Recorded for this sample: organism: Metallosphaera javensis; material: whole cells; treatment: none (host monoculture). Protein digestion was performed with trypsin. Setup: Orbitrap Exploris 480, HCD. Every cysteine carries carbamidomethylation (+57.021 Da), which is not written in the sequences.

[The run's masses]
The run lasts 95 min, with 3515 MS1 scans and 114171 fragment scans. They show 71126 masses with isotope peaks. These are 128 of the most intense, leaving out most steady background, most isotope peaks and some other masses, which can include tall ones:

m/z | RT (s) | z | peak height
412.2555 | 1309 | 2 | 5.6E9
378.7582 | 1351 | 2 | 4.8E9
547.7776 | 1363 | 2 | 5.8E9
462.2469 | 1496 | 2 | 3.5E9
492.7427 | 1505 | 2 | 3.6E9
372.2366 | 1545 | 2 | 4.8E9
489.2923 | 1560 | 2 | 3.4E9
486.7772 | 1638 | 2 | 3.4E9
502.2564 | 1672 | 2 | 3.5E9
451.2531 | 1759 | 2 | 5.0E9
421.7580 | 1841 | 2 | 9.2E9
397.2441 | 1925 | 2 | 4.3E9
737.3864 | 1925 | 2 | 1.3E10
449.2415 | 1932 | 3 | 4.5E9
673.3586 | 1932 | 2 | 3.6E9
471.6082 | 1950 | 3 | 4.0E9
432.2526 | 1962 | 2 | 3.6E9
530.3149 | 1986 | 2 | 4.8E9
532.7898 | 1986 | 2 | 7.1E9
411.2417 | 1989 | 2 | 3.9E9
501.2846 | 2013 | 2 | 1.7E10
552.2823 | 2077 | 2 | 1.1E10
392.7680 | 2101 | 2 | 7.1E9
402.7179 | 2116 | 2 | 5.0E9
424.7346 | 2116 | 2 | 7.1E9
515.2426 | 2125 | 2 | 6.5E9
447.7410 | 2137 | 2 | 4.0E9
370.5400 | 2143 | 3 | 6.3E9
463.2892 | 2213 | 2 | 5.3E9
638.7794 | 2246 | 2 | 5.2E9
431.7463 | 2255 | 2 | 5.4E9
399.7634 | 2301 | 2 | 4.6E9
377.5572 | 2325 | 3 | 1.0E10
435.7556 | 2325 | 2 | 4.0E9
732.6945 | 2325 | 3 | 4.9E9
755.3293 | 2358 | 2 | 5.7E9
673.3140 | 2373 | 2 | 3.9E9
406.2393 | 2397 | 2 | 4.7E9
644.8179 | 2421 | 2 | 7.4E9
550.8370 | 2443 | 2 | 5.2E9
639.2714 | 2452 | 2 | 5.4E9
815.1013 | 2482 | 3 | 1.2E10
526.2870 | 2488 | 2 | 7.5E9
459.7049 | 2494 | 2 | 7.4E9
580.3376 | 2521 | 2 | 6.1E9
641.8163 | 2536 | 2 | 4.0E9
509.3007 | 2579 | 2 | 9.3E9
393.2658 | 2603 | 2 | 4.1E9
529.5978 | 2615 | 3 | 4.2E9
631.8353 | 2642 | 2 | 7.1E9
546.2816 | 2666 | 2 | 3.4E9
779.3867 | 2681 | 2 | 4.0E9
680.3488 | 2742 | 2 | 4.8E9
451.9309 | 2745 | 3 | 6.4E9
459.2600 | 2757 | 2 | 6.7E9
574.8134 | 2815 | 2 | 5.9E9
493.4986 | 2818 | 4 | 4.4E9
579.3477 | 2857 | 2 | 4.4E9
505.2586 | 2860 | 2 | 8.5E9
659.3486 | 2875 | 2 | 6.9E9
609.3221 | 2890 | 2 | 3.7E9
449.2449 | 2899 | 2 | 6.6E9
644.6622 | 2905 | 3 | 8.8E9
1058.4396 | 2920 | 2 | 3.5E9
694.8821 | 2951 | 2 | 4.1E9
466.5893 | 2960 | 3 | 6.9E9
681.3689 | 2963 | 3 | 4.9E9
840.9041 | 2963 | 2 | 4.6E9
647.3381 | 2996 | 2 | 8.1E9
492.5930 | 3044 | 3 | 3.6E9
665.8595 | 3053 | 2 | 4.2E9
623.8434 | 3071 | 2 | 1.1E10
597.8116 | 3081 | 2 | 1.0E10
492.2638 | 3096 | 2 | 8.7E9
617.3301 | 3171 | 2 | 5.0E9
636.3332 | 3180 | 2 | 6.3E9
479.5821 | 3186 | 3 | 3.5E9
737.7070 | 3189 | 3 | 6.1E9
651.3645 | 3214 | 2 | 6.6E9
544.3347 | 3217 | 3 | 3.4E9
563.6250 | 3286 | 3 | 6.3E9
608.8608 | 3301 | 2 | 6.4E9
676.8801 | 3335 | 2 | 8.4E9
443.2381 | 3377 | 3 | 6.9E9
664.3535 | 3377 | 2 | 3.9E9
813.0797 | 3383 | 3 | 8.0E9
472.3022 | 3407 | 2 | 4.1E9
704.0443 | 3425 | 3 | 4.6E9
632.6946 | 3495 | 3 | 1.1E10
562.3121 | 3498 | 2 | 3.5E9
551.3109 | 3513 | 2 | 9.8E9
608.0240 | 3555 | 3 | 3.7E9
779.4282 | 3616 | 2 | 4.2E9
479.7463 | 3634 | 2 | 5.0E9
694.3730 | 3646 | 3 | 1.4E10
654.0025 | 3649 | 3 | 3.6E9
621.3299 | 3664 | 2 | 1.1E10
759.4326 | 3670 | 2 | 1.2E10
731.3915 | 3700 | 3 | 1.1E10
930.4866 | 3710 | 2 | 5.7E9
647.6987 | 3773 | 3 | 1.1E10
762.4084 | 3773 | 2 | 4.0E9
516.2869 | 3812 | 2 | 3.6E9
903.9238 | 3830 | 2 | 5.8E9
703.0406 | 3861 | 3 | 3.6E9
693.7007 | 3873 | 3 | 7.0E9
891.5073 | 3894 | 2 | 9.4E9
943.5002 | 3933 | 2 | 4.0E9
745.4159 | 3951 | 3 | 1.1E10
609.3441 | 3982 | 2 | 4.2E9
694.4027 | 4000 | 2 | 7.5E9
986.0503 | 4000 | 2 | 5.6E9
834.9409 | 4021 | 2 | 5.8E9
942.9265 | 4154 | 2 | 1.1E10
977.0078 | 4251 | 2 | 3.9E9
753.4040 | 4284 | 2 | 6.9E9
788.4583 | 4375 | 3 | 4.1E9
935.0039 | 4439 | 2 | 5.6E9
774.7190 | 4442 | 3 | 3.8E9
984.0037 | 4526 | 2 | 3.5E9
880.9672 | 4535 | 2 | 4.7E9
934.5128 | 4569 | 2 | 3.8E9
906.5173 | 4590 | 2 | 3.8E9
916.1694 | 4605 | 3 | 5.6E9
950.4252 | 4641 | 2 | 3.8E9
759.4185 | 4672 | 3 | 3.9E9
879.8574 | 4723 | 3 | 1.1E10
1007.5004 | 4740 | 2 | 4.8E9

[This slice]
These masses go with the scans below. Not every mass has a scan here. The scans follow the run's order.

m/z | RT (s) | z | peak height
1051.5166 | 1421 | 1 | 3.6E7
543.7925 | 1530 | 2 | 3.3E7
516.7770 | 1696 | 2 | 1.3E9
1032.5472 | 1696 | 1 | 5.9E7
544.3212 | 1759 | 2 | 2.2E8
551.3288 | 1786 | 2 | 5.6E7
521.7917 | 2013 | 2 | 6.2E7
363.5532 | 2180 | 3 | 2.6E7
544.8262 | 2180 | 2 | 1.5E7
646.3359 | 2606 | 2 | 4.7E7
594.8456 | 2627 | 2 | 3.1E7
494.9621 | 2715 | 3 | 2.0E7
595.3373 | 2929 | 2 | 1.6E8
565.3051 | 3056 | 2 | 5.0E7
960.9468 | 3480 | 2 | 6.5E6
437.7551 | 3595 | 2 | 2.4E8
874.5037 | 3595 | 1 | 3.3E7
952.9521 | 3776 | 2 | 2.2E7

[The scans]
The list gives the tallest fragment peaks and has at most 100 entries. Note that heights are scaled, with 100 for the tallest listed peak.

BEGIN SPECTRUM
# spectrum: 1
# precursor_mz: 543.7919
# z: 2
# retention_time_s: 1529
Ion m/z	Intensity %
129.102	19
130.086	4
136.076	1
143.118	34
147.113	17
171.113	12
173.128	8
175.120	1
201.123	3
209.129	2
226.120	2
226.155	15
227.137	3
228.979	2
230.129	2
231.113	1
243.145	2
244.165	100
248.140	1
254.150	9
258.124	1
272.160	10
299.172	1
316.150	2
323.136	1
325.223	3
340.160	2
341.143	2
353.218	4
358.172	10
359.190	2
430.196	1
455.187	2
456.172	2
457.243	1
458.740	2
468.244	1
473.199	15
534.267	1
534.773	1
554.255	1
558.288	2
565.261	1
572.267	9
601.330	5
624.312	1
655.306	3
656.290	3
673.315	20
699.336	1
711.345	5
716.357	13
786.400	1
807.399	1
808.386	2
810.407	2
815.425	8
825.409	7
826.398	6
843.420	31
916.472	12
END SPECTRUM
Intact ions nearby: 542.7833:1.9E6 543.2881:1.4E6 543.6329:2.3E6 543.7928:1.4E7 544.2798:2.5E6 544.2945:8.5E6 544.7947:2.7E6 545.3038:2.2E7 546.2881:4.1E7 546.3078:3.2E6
Putative peptide: GLTVDNKDPK - high, 99%
Annotation: 147.11 (y1), 244.17 (y2), 359.19 (y3), 601.33 (y5), 716.36 (y6), 815.43 (y7), 916.47 (y8), 458.74 (y8^2), 171.11 (b2), 272.16 (b3), 843.42 (b8), 129.10 (y1-H2O), 130.09 (y1-NH3), 226.16 (y2-H2O), 227.14 (y2-NH3), 699.34 (y6-NH3), 254.15 (b3-H2O), 353.22 (b4-H2O), 468.24 (b5-H2O), 825.41 (b8-H2O), 826.40 (b8-NH3), 143.12 (a2), 173.13 (int TV-CO), 201.12 (int TV), 243.15 (int NK), 316.15 (int TVD), 358.17 (int DNK), 430.20 (int TVDN), 457.24 (int VDNK), 473.20 (int DNKD)

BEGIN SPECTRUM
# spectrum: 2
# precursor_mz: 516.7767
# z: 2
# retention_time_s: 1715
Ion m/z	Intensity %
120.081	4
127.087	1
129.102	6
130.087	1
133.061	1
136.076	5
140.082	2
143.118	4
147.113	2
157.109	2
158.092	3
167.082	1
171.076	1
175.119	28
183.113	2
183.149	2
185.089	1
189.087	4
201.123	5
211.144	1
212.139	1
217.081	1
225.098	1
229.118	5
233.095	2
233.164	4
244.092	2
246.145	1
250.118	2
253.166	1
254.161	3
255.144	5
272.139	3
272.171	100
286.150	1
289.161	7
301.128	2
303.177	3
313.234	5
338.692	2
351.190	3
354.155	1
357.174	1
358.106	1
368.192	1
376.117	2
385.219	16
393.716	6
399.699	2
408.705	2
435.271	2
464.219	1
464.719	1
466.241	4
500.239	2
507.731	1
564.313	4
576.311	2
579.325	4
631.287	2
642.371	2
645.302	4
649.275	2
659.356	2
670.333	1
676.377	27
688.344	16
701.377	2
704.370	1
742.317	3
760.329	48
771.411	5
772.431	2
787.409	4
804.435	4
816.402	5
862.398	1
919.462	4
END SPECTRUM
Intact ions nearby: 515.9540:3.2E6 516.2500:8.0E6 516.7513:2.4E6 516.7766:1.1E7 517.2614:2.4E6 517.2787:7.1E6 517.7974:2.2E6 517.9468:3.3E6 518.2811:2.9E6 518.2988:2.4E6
Putative peptide: LDQPLYQR - high, 99%
Annotation: 175.12 (y1), 303.18 (y2), 466.24 (y3), 579.33 (y4), 676.38 (y5), 338.69 (y5^2), 804.44 (y6), 919.46 (y7), 229.12 (b2), 357.17 (b3), 157.11 (y1-H2O), 158.09 (y1-NH3), 286.15 (y2-NH3), 659.36 (y5-NH3), 787.41 (y6-NH3), 201.12 (a2), 136.08 (Imm-Y)

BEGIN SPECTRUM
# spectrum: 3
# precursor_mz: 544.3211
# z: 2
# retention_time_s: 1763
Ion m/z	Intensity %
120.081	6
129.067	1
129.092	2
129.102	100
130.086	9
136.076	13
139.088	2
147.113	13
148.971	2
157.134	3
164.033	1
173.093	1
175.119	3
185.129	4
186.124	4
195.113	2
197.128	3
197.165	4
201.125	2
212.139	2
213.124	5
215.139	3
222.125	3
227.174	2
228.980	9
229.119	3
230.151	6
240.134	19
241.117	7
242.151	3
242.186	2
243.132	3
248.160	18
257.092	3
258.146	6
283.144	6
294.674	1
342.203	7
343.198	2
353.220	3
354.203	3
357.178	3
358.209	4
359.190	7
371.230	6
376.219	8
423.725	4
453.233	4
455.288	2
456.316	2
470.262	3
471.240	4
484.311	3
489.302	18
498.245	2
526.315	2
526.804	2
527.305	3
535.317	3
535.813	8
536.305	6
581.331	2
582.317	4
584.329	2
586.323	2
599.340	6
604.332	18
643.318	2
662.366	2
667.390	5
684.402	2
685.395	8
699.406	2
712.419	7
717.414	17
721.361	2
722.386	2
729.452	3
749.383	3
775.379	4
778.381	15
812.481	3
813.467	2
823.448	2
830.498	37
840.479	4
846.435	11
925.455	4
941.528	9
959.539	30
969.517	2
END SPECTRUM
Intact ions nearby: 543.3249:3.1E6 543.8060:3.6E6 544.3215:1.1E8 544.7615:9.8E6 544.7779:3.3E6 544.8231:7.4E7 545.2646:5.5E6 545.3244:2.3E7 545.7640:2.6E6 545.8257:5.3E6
Putative peptide: KELLDLQTK - high, 99%
Annotation: 147.11 (y1), 248.16 (y2), 376.22 (y3), 489.30 (y4), 604.33 (y5), 717.41 (y6), 830.50 (y7), 959.54 (y8), 258.15 (b2), 371.23 (b3), 484.31 (b4), 599.34 (b5), 712.42 (b6), 840.48 (b7), 941.53 (b8), 129.10 (y1-H2O), 130.09 (y1-NH3), 358.21 (y3-H2O), 359.19 (y3-NH3), 586.32 (y5-H2O), 699.41 (y6-H2O), 812.48 (y7-H2O), 813.47 (y7-NH3), 240.13 (b2-H2O), 241.12 (b2-NH3), 353.22 (b3-H2O), 354.20 (b3-NH3), 581.33 (b5-H2O), 582.32 (b5-NH3), 823.45 (b7-NH3), 230.15 (a2), 456.32 (a4), 535.32 (p-H2O^2), 535.81 (p-NH3^2), 201.13 (int LD-CO), 215.14 (int EL-CO), 227.17 (int LL), 229.12 (int LD), 242.15 (int LQ), 243.13 (int EL), 342.20 (int LLD), 343.20 (int LQT), 357.18 (int DLQ), 455.29 (int LLDL), 470.26 (int LDLQ)

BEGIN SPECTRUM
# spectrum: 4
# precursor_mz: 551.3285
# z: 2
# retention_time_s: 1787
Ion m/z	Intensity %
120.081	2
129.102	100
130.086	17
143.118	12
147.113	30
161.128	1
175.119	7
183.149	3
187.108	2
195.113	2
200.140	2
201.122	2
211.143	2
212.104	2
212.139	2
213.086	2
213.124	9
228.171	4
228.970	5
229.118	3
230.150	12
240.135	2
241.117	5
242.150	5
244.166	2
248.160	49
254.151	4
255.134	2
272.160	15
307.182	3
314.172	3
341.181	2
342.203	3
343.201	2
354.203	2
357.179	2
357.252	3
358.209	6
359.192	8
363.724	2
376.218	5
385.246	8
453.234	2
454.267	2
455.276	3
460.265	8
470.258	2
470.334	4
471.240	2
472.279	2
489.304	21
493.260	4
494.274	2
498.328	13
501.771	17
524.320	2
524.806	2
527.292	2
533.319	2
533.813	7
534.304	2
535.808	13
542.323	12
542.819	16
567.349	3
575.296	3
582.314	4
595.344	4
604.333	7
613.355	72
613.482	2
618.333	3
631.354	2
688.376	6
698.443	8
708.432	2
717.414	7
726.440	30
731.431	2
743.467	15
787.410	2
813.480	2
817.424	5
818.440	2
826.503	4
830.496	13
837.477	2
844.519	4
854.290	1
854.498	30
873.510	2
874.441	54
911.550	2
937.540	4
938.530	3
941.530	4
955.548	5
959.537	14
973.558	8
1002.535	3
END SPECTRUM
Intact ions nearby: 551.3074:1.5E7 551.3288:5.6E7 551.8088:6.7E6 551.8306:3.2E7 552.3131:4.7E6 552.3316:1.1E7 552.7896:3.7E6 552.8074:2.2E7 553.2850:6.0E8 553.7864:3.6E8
Relative to scan 3, this peptide measures about 14.01 Da heavier. Shared peaks include scan 3's y1, y2, y3, y4, y5, y6, y7 and y8. Shifted by that mass: that scan's b2 to 272.16, b3 to 385.25, b4 to 498.33, b5 to 613.36, b6 to 726.44.
Putative peptide: K[+14.0157]ELLDLQTK - fairly high, 90%
Annotation: 147.11 (y1), 248.16 (y2), 376.22 (y3), 489.30 (y4), 604.33 (y5), 717.41 (y6), 830.50 (y7), 959.54 (y8), 272.16 (b2), 385.25 (b3), 498.33 (b4), 613.36 (b5), 307.18 (b5^2), 726.44 (b6), 363.72 (b6^2), 854.50 (b7), 955.55 (b8), 129.10 (y1-H2O), 130.09 (y1-NH3), 230.15 (y2-H2O), 358.21 (y3-H2O), 359.19 (y3-NH3), 472.28 (y4-NH3), 941.53 (y8-H2O), 254.15 (b2-H2O), 255.13 (b2-NH3), 595.34 (b5-H2O), 708.43 (b6-H2O), 837.48 (b7-NH3), 937.54 (b8-H2O), 244.17 (a2), 357.25 (a3), 470.33 (a4), 698.44 (a6), 826.50 (a7), 542.32 (p-H2O^2), 542.82 (p-NH3^2), 201.12 (int LD-CO), 229.12 (int LD), 242.15 (int LQ), 342.20 (int LLD), 357.18 (int DLQ), 470.26 (int LDLQ)

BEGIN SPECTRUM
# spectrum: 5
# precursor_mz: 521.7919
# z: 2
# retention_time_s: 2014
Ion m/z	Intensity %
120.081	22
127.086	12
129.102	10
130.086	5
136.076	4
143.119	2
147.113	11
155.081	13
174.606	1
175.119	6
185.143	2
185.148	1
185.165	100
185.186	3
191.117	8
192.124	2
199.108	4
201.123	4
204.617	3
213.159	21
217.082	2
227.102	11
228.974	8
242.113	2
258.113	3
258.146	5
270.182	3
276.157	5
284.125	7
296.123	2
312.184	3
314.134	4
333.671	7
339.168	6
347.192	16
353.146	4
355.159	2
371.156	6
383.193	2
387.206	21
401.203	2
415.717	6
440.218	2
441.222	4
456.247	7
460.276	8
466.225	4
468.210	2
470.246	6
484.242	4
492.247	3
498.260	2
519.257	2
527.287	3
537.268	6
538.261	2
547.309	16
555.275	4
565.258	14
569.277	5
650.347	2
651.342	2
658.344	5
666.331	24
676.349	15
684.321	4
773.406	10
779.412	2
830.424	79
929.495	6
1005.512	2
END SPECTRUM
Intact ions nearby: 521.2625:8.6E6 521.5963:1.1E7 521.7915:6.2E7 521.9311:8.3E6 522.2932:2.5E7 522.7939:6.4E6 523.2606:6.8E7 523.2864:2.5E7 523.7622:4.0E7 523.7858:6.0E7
Putative peptide: LVGPESLAEK - high, 99%
Annotation: 147.11 (y1), 276.16 (y2), 347.19 (y3), 460.28 (y4), 547.31 (y5), 676.35 (y6), 773.41 (y7), 387.21 (y7^2), 830.42 (y8), 415.72 (y8^2), 929.50 (y9), 213.16 (b2), 270.18 (b3), 129.10 (y1-H2O), 130.09 (y1-NH3), 258.15 (y2-H2O), 658.34 (y6-H2O), 456.25 (y9-H2O^2), 185.17 (a2), 127.09 (int GP-CO), 155.08 (int GP), 199.11 (int PE-CO), 201.12 (int SL), 217.08 (int ES), 227.10 (int PE), 284.13 (int GPE), 296.12 (int PES-H2O), 314.13 (int PES), 371.16 (int GPES), 383.19 (int VGPE), 401.20 (int ESLA)
Likely co-fragmented peptide: AFPPGSPEIPQEHR [z=3] - 175.12 (y1), 441.22 (y3), 569.28 (y4), 666.33 (y5), 779.41 (y6), 1005.51 (y8)

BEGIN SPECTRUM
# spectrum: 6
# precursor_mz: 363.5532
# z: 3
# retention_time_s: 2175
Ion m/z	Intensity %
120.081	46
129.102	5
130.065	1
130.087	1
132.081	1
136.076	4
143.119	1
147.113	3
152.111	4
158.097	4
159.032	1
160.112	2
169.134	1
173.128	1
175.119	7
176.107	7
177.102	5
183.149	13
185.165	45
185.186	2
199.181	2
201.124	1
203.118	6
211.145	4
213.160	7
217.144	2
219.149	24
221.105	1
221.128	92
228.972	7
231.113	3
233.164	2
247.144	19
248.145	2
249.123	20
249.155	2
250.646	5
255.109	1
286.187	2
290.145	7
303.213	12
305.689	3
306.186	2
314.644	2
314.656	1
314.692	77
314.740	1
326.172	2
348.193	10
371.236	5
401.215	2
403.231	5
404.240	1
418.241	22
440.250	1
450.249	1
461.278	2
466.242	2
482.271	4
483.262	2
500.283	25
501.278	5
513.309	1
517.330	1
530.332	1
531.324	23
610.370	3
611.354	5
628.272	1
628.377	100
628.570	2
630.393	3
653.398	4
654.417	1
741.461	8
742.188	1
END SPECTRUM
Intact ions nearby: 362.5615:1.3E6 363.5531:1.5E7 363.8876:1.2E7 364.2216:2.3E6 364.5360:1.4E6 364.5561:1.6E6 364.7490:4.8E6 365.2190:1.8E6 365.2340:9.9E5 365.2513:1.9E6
Putative peptide: TFVIPIDRK - high, 99%
Annotation: 147.11 (y1), 303.21 (y2), 152.11 (y2^2), 418.24 (y3), 531.32 (y4), 628.38 (y5), 314.69 (y5^2), 741.46 (y6), 371.24 (y6^2), 249.12 (b2), 348.19 (b3), 461.28 (b4), 129.10 (y1-H2O), 130.09 (y1-NH3), 286.19 (y2-NH3), 401.22 (y3-NH3), 513.31 (y4-H2O), 610.37 (y5-H2O), 611.35 (y5-NH3), 305.69 (y5-H2O^2), 231.11 (b2-H2O), 653.40 (b6-H2O), 221.13 (a2), 183.15 (int IP-CO), 185.17 (int VI-CO), 211.15 (int IP), 213.16 (int VI), 219.15 (int FV-CO), 247.14 (int FV), 326.17 (int PID), 482.27 (int PIDR), 120.08 (Imm-F)

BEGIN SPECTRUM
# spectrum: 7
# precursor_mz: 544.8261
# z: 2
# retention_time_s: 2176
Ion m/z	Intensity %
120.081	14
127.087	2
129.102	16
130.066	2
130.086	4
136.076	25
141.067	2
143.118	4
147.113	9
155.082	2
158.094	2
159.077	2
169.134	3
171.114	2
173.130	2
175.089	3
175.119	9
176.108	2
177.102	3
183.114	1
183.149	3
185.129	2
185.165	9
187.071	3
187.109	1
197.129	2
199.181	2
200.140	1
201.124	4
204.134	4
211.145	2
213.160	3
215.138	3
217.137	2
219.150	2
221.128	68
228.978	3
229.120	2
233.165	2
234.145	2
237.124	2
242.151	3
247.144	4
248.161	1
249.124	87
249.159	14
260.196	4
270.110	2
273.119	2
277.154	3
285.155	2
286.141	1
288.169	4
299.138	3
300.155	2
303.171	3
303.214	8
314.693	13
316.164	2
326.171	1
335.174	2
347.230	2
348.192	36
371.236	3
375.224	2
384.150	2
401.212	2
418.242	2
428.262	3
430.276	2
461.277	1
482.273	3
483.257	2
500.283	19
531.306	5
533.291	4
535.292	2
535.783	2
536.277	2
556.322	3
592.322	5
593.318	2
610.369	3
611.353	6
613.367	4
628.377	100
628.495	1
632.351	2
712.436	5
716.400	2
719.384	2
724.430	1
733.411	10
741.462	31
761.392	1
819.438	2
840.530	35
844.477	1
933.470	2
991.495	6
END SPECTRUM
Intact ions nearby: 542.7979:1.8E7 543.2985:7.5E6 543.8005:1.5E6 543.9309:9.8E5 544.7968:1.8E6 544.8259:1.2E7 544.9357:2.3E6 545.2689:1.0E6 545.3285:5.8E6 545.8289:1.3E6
The same neutral mass as scan 6, at another charge and at about the same time. Shared peaks include that scan's b4, y1, y2, y3, y5, y5^2, y6 and y6^2.
Putative peptide: TFVIPIDRK - high, 99%
Annotation: 147.11 (y1), 303.21 (y2), 418.24 (y3), 628.38 (y5), 314.69 (y5^2), 741.46 (y6), 371.24 (y6^2), 840.53 (y7), 249.12 (b2), 348.19 (b3), 461.28 (b4), 129.10 (y1-H2O), 130.09 (y1-NH3), 401.21 (y3-NH3), 610.37 (y5-H2O), 611.35 (y5-NH3), 724.43 (y6-NH3), 221.13 (a2), 183.15 (int IP-CO), 185.17 (int VI-CO), 201.12 (int ID-CO), 211.15 (int IP), 213.16 (int VI), 219.15 (int FV-CO), 229.12 (int ID), 247.14 (int FV), 326.17 (int PID), 482.27 (int PIDR), 120.08 (Imm-F)

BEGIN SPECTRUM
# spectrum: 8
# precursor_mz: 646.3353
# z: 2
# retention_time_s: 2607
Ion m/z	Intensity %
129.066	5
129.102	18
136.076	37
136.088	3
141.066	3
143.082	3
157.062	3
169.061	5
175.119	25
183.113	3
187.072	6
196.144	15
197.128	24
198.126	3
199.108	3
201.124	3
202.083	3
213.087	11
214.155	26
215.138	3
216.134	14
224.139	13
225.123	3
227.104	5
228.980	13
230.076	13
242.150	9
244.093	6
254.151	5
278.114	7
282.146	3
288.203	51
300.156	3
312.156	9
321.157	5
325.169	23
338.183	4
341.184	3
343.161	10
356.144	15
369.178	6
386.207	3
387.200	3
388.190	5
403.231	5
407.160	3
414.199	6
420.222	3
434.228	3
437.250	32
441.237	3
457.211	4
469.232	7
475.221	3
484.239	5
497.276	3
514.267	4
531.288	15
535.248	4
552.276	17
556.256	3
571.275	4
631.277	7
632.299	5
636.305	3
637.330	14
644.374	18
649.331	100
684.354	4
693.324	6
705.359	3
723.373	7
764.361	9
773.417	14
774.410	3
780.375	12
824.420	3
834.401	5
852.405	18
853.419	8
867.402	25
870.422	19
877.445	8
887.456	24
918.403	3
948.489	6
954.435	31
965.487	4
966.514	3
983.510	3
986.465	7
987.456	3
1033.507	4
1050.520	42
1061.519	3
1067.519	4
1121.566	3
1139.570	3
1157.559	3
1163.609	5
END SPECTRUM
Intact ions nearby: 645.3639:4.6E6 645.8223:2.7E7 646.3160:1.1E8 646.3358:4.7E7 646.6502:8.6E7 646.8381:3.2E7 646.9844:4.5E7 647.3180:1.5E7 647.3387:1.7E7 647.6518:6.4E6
Putative peptide: QLYNEIQDIR - high, 99%
Annotation: 175.12 (y1), 288.20 (y2), 403.23 (y3), 531.29 (y4), 644.37 (y5), 773.42 (y6), 887.46 (y7), 1050.52 (y8), 1163.61 (y9), 242.15 (b2), 386.21 (y3-NH3), 514.27 (y4-NH3), 870.42 (y7-NH3), 1033.51 (y8-NH3), 224.14 (b2-H2O), 225.12 (b2-NH3), 387.20 (b3-H2O), 388.19 (b3-NH3), 631.28 (b5-NH3), 986.47 (b8-H2O), 214.16 (a2), 637.33 (p-H2O^2), 136.08 (Imm-Y)
Likely co-fragmented peptide: EGISKPEEISSMPDVYR [z=3] - 187.07 (b2), 300.16 (b3), 338.18 (y2), 437.25 (y3), 552.28 (y4), 649.33 (y5), 780.38 (y6), 867.40 (y7), 954.44 (y8), 983.51 (b9), 1067.52 (y9)

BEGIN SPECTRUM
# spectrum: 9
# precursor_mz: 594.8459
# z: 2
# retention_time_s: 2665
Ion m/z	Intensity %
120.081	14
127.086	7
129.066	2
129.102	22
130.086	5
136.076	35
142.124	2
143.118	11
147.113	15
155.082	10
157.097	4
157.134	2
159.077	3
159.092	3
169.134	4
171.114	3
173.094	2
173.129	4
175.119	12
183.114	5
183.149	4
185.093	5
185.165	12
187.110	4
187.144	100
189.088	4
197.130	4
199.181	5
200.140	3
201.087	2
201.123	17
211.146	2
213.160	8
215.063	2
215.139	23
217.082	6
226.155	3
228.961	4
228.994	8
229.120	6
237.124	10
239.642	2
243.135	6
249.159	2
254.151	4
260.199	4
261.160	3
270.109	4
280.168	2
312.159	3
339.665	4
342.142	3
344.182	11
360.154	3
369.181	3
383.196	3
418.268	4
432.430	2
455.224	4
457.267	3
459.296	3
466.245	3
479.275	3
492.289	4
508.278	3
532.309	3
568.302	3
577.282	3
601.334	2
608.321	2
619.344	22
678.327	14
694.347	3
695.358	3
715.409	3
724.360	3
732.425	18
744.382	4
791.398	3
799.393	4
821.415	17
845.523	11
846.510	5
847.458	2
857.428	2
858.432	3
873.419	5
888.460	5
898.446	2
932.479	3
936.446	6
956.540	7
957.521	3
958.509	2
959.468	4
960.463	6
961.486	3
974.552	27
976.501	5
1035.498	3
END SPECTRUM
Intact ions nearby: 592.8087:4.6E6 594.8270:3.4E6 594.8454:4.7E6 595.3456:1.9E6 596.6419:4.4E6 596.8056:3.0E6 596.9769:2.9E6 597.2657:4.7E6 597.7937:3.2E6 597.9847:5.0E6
Putative peptide: TIELISNGTIK - high, 99%
Annotation: 147.11 (y1), 260.20 (y2), 418.27 (y4), 532.31 (y5), 619.34 (y6), 732.43 (y7), 845.52 (y8), 974.55 (y9), 215.14 (b2), 344.18 (b3), 457.27 (b4), 129.10 (y1-H2O), 130.09 (y1-NH3), 601.33 (y6-H2O), 715.41 (y7-NH3), 956.54 (y9-H2O), 957.52 (y9-NH3), 479.28 (y9-NH3^2), 197.13 (b2-H2O), 187.14 (a2), 360.15 (int SNGT)

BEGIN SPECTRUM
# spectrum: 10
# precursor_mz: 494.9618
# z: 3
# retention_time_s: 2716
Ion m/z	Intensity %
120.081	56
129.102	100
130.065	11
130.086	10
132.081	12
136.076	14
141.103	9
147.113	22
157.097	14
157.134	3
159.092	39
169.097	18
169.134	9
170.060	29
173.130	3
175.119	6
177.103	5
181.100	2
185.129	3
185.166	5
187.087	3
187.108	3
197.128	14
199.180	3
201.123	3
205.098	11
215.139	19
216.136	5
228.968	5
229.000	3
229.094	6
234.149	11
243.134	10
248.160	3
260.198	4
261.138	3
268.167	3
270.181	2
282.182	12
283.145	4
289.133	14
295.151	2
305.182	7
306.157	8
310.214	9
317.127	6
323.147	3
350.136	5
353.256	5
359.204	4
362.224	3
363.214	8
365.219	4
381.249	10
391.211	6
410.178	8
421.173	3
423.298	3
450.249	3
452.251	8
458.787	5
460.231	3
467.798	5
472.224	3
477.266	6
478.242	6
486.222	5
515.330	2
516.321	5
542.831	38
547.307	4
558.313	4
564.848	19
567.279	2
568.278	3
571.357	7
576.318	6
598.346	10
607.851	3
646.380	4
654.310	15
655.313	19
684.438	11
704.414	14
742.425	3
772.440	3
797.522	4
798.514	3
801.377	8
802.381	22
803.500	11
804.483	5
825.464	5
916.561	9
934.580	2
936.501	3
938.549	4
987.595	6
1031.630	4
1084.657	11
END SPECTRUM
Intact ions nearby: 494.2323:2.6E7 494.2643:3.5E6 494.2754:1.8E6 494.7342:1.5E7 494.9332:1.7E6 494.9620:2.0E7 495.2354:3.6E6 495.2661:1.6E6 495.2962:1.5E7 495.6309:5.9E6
Putative peptide: GVIEPALVKMNAIK - high, 99%
Annotation: 147.11 (y1), 260.20 (y2), 576.32 (y5), 704.41 (y6), 916.56 (y8), 458.79 (y8^2), 987.60 (y9), 1084.66 (y10), 542.83 (y10^2), 157.10 (b2), 270.18 (b3), 130.09 (y1-NH3), 598.35 (y11-H2O^2), 129.10 (a2), 282.18 (int PAL), 317.13 (int MNA), 381.25 (int PALV)

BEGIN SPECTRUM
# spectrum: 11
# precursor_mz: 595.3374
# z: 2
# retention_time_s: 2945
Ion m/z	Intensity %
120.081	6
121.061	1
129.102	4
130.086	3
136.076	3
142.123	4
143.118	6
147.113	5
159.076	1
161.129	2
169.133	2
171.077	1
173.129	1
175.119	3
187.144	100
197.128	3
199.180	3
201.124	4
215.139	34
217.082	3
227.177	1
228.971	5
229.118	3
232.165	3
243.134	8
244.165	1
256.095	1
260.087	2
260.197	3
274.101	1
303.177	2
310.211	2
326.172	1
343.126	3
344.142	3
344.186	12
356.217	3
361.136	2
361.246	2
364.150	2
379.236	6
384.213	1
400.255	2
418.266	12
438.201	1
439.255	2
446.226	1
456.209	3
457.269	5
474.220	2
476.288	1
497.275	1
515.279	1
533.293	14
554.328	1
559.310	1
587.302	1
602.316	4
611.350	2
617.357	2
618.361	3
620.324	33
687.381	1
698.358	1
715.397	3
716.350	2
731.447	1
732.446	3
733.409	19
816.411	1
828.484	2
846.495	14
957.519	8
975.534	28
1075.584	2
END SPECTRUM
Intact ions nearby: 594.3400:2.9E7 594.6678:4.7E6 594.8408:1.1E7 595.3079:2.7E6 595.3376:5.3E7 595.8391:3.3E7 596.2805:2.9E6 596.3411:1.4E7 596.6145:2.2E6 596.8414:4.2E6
Compared with scan 9, this peptide measures about 0.98 Da heavier. Shared peaks include that scan's b2, b3, b4, y1, y2 and y4. Shifted by that mass: that scan's y5 to 533.29, y6 to 620.32, y7 to 733.41, y8 to 846.50, y9 to 975.53.
Putative peptide: TIELISN[+0.9840]GTIK - high, 99%
Annotation: 147.11 (y1), 260.20 (y2), 361.25 (y3), 418.27 (y4), 533.29 (y5), 620.32 (y6), 733.41 (y7), 846.50 (y8), 975.53 (y9), 215.14 (b2), 344.19 (b3), 457.27 (b4), 129.10 (y1-H2O), 130.09 (y1-NH3), 400.26 (y4-H2O), 515.28 (y5-H2O), 602.32 (y6-H2O), 715.40 (y7-H2O), 828.48 (y8-H2O), 957.52 (y9-H2O), 197.13 (b2-H2O), 326.17 (b3-H2O), 439.26 (b4-H2O), 187.14 (a2), 159.08 (int GT), 173.13 (int IS-CO), 199.18 (int LI-CO), 201.12 (int IS), 227.18 (int LI), 243.13 (int IE), 260.09 (int SN[+0.9840]G), 356.22 (int IEL), 361.14 (int SN[+0.9840]GT)

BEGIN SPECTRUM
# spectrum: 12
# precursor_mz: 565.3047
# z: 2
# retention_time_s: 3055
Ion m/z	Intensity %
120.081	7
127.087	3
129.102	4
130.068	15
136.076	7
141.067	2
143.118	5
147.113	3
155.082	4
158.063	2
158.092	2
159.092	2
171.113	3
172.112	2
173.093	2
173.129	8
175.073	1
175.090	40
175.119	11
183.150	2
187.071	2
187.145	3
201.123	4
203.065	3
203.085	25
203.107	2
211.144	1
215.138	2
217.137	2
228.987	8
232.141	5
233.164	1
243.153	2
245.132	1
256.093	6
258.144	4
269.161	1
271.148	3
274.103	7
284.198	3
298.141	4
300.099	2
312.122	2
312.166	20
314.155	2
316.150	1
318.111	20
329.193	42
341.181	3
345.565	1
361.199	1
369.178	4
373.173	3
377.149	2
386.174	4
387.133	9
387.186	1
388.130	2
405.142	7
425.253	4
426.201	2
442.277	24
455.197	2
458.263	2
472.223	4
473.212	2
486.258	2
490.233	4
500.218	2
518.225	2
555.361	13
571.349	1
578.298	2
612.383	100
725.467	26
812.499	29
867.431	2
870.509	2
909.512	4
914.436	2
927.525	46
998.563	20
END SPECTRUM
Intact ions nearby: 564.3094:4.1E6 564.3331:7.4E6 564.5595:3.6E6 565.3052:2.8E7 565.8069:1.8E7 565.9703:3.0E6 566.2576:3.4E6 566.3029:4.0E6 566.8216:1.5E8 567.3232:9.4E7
Putative peptide: MADSLGLLPGR - high, 99%
Annotation: 175.12 (y1), 232.14 (y2), 329.19 (y3), 442.28 (y4), 555.36 (y5), 612.38 (y6), 725.47 (y7), 812.50 (y8), 927.53 (y9), 998.56 (y10), 203.09 (b2), 318.11 (b3), 405.14 (b4), 518.23 (b5), 158.09 (y1-NH3), 312.17 (y3-NH3), 425.25 (y4-NH3), 909.51 (y9-H2O), 300.10 (b3-H2O), 387.13 (b4-H2O), 500.22 (b5-H2O), 175.09 (a2), 377.15 (a4), 490.23 (a5), 127.09 (int PG-CO), 143.12 (int LG-CO), 155.08 (int PG), 171.11 (int LG), 173.13 (int SL-CO), 175.07 (int DS-CO), 183.15 (int LP-CO), 187.07 (int AD), 201.12 (int SL), 203.07 (int DS), 211.14 (int LP), 256.09 (int ADS-H2O), 258.14 (int SLG), 274.10 (int ADS), 284.20 (int LGL), 298.14 (int DSL-H2O), 316.15 (int DSL), 373.17 (int DSLG), 387.19 (int ADSL)

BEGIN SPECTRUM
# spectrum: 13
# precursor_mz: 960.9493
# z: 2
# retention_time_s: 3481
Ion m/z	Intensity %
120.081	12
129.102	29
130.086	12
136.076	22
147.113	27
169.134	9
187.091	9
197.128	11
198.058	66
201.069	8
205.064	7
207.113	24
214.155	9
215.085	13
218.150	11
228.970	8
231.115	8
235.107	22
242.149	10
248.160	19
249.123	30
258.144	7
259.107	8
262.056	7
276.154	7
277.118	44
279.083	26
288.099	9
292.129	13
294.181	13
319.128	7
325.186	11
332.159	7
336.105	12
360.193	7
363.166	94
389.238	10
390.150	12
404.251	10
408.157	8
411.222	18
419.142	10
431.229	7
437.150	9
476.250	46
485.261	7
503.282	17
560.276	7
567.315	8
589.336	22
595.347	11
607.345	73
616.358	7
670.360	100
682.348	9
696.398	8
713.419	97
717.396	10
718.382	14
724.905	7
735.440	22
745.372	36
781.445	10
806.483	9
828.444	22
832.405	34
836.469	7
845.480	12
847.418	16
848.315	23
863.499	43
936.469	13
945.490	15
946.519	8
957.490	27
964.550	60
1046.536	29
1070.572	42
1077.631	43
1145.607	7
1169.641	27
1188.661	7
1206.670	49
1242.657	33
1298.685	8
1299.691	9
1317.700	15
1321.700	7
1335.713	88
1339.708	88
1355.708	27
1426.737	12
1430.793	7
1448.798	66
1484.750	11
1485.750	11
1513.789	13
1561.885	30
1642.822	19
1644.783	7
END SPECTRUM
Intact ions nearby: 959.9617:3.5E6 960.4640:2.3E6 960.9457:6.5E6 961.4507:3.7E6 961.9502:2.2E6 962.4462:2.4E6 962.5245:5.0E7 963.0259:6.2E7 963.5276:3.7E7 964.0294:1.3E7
Putative peptide: MM[+15.9949]GTEGEVIEDPLNLEK - medium, 80%; M[+15.9949]MGTEGEVIEDPLNLEK - very low, 20%
Annotation for the first candidate: 147.11 (y1), 276.15 (y2), 389.24 (y3), 503.28 (y4), 713.42 (y6), 828.44 (y7), 957.49 (y8), 1070.57 (y9), 1169.64 (y10), 1298.69 (y11), 1355.71 (y12), 1484.75 (y13), 1642.82 (y15), 279.08 (b2), 336.11 (b3), 437.15 (b4), 129.10 (y1-H2O), 130.09 (y1-NH3), 258.14 (y2-H2O), 696.40 (y6-NH3), 215.09 (b2-CH4SO), 419.14 (b4-H2O), 1299.69 (y11 13C), 1485.75 (y13 13C)
Likely co-fragmented peptide: EFMSSPPVTLSPEDSVAK [z=2] - 218.15 (y2), 277.12 (b2), 404.25 (y4), 408.16 (b3), 745.37 (y7), 832.41 (y8), 945.49 (y9), 1046.54 (y10), 1145.61 (y11), 1242.66 (y12), 1339.71 (y13), 1426.74 (y14)

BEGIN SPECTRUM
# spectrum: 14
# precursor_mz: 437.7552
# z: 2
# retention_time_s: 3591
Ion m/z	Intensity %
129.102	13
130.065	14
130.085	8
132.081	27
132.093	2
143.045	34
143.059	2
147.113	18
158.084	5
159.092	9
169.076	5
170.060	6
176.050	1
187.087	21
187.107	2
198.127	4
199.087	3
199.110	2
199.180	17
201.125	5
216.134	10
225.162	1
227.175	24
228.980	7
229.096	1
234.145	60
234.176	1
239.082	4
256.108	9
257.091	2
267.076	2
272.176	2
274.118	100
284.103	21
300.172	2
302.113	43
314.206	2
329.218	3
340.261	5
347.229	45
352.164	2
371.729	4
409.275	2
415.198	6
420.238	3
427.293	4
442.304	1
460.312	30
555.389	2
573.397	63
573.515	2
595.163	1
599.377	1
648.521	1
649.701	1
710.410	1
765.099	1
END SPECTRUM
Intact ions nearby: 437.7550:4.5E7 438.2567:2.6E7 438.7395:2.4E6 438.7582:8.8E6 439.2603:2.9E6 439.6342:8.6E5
Putative peptide: DWLILSK - high, 98%
Annotation: 147.11 (y1), 234.15 (y2), 347.23 (y3), 460.31 (y4), 573.40 (y5), 302.11 (b2), 415.20 (b3), 129.10 (y1-H2O), 130.09 (y1-NH3), 216.13 (y2-H2O), 329.22 (y3-H2O), 442.30 (y4-H2O), 555.39 (y5-H2O), 371.73 (y6-NH3^2), 284.10 (b2-H2O), 274.12 (a2), 199.18 (int LI-CO), 201.13 (int LS), 227.18 (int LI), 272.18 (int WL-CO), 300.17 (int WL), 314.21 (int ILS), 340.26 (int LIL), 427.29 (int LILS), 159.09 (Imm-W)

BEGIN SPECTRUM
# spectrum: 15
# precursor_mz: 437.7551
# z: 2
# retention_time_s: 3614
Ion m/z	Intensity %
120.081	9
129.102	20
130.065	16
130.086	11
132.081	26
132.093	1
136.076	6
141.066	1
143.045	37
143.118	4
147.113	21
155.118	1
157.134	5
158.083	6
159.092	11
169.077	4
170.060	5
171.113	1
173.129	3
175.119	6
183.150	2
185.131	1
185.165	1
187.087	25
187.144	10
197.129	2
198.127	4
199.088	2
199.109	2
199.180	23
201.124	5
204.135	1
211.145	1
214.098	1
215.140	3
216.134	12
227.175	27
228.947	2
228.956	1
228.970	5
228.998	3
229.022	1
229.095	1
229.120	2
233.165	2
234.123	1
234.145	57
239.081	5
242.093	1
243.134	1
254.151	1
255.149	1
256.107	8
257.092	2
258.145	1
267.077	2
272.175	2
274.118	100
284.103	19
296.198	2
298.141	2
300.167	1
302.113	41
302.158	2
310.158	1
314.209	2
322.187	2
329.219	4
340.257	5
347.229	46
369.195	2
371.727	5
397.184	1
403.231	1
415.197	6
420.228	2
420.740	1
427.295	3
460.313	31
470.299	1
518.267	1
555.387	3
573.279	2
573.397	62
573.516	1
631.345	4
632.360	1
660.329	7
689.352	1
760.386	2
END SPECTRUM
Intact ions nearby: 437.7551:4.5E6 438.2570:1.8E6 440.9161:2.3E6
Same precursor as scan 14 and at about the same time. Shared peaks include that scan's b2, b3, y1, y2, y3, y4 and y5.
Putative peptide: DWLILSK - fairly high, 95%
Annotation: 147.11 (y1), 234.15 (y2), 347.23 (y3), 460.31 (y4), 573.40 (y5), 302.11 (b2), 415.20 (b3), 129.10 (y1-H2O), 130.09 (y1-NH3), 216.13 (y2-H2O), 329.22 (y3-H2O), 555.39 (y5-H2O), 371.73 (y6-NH3^2), 284.10 (b2-H2O), 397.18 (b3-H2O), 274.12 (a2), 173.13 (int LS-CO), 199.18 (int LI-CO), 201.12 (int LS), 227.18 (int LI), 296.20 (int ILS-H2O), 314.21 (int ILS), 340.26 (int LIL), 427.30 (int LILS), 159.09 (Imm-W)

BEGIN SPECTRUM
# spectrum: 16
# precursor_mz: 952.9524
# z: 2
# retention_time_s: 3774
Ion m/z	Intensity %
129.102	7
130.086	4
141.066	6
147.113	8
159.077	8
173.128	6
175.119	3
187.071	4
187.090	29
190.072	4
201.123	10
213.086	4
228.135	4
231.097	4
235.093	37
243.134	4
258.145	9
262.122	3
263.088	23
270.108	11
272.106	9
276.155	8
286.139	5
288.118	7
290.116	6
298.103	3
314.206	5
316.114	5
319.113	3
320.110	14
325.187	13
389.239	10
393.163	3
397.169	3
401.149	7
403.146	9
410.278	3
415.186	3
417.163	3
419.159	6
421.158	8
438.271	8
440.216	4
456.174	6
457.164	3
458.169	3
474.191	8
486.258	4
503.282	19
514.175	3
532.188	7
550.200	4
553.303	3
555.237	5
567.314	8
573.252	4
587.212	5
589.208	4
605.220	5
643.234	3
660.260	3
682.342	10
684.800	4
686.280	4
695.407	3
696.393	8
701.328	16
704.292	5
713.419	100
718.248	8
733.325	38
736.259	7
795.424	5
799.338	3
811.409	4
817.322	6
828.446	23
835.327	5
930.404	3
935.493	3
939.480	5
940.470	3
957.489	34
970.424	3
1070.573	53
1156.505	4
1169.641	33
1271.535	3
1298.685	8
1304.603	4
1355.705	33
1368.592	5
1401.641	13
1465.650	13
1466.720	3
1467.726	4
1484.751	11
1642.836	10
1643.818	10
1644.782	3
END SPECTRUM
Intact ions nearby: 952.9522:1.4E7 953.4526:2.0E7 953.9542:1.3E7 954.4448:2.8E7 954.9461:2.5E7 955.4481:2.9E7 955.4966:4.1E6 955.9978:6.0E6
Putative peptide: MMGTEGEVIEDPLNLEK - high, 99%
Annotation: 147.11 (y1), 276.16 (y2), 389.24 (y3), 503.28 (y4), 713.42 (y6), 828.45 (y7), 957.49 (y8), 1070.57 (y9), 1169.64 (y10), 1298.69 (y11), 1355.71 (y12), 1484.75 (y13), 263.09 (b2), 320.11 (b3), 421.16 (b4), 550.20 (b5), 736.26 (b7), 835.33 (b8), 129.10 (y1-H2O), 130.09 (y1-NH3), 258.15 (y2-H2O), 486.26 (y4-NH3), 695.41 (y6-H2O), 696.39 (y6-NH3), 939.48 (y8-H2O), 940.47 (y8-NH3), 1467.73 (y13-NH3), 403.15 (b4-H2O), 532.19 (b5-H2O), 589.21 (b6-H2O), 718.25 (b7-H2O), 817.32 (b8-H2O), 930.40 (b9-H2O), 1271.54 (b12-H2O), 235.09 (a2), 393.16 (a4), 141.07 (int GT-H2O), 159.08 (int GT), 187.07 (int EG), 213.09 (int DP), 228.14 (int LN), 231.10 (int TE), 243.13 (int IE), 270.11 (int GTE-H2O), 272.11 (int MGT-H2O), 286.14 (int GEV), 288.12 (int GTE), 290.12 (int MGT), 298.10 (int EGE-H2O), 316.11 (int EGE), 325.19 (int PLN), 417.16 (int TEGE), 419.16 (int MGTE), 438.27 (int PLNL), 440.22 (int DPLN), 567.31 (int PLNLE)

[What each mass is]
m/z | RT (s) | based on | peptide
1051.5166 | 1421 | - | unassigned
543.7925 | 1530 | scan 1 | GLTVDNKDPK
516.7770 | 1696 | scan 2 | LDQPLYQR
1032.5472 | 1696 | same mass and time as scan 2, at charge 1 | LDQPLYQR
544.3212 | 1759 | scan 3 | KELLDLQTK
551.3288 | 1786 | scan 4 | K[+14.0157]ELLDLQTK
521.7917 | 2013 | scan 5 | LVGPESLAEK
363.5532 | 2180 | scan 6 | TFVIPIDRK
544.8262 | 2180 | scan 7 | TFVIPIDRK
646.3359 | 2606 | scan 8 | QLYNEIQDIR
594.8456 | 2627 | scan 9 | TIELISNGTIK
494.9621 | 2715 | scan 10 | GVIEPALVKMNAIK
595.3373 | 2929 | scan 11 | TIELISN[+0.9840]GTIK
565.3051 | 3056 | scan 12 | MADSLGLLPGR
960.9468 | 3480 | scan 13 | MM[+15.9949]GTEGEVIEDPLNLEK (site uncertain)
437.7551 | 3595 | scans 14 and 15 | DWLILSK
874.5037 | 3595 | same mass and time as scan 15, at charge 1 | DWLILSK
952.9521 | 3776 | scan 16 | MMGTEGEVIEDPLNLEK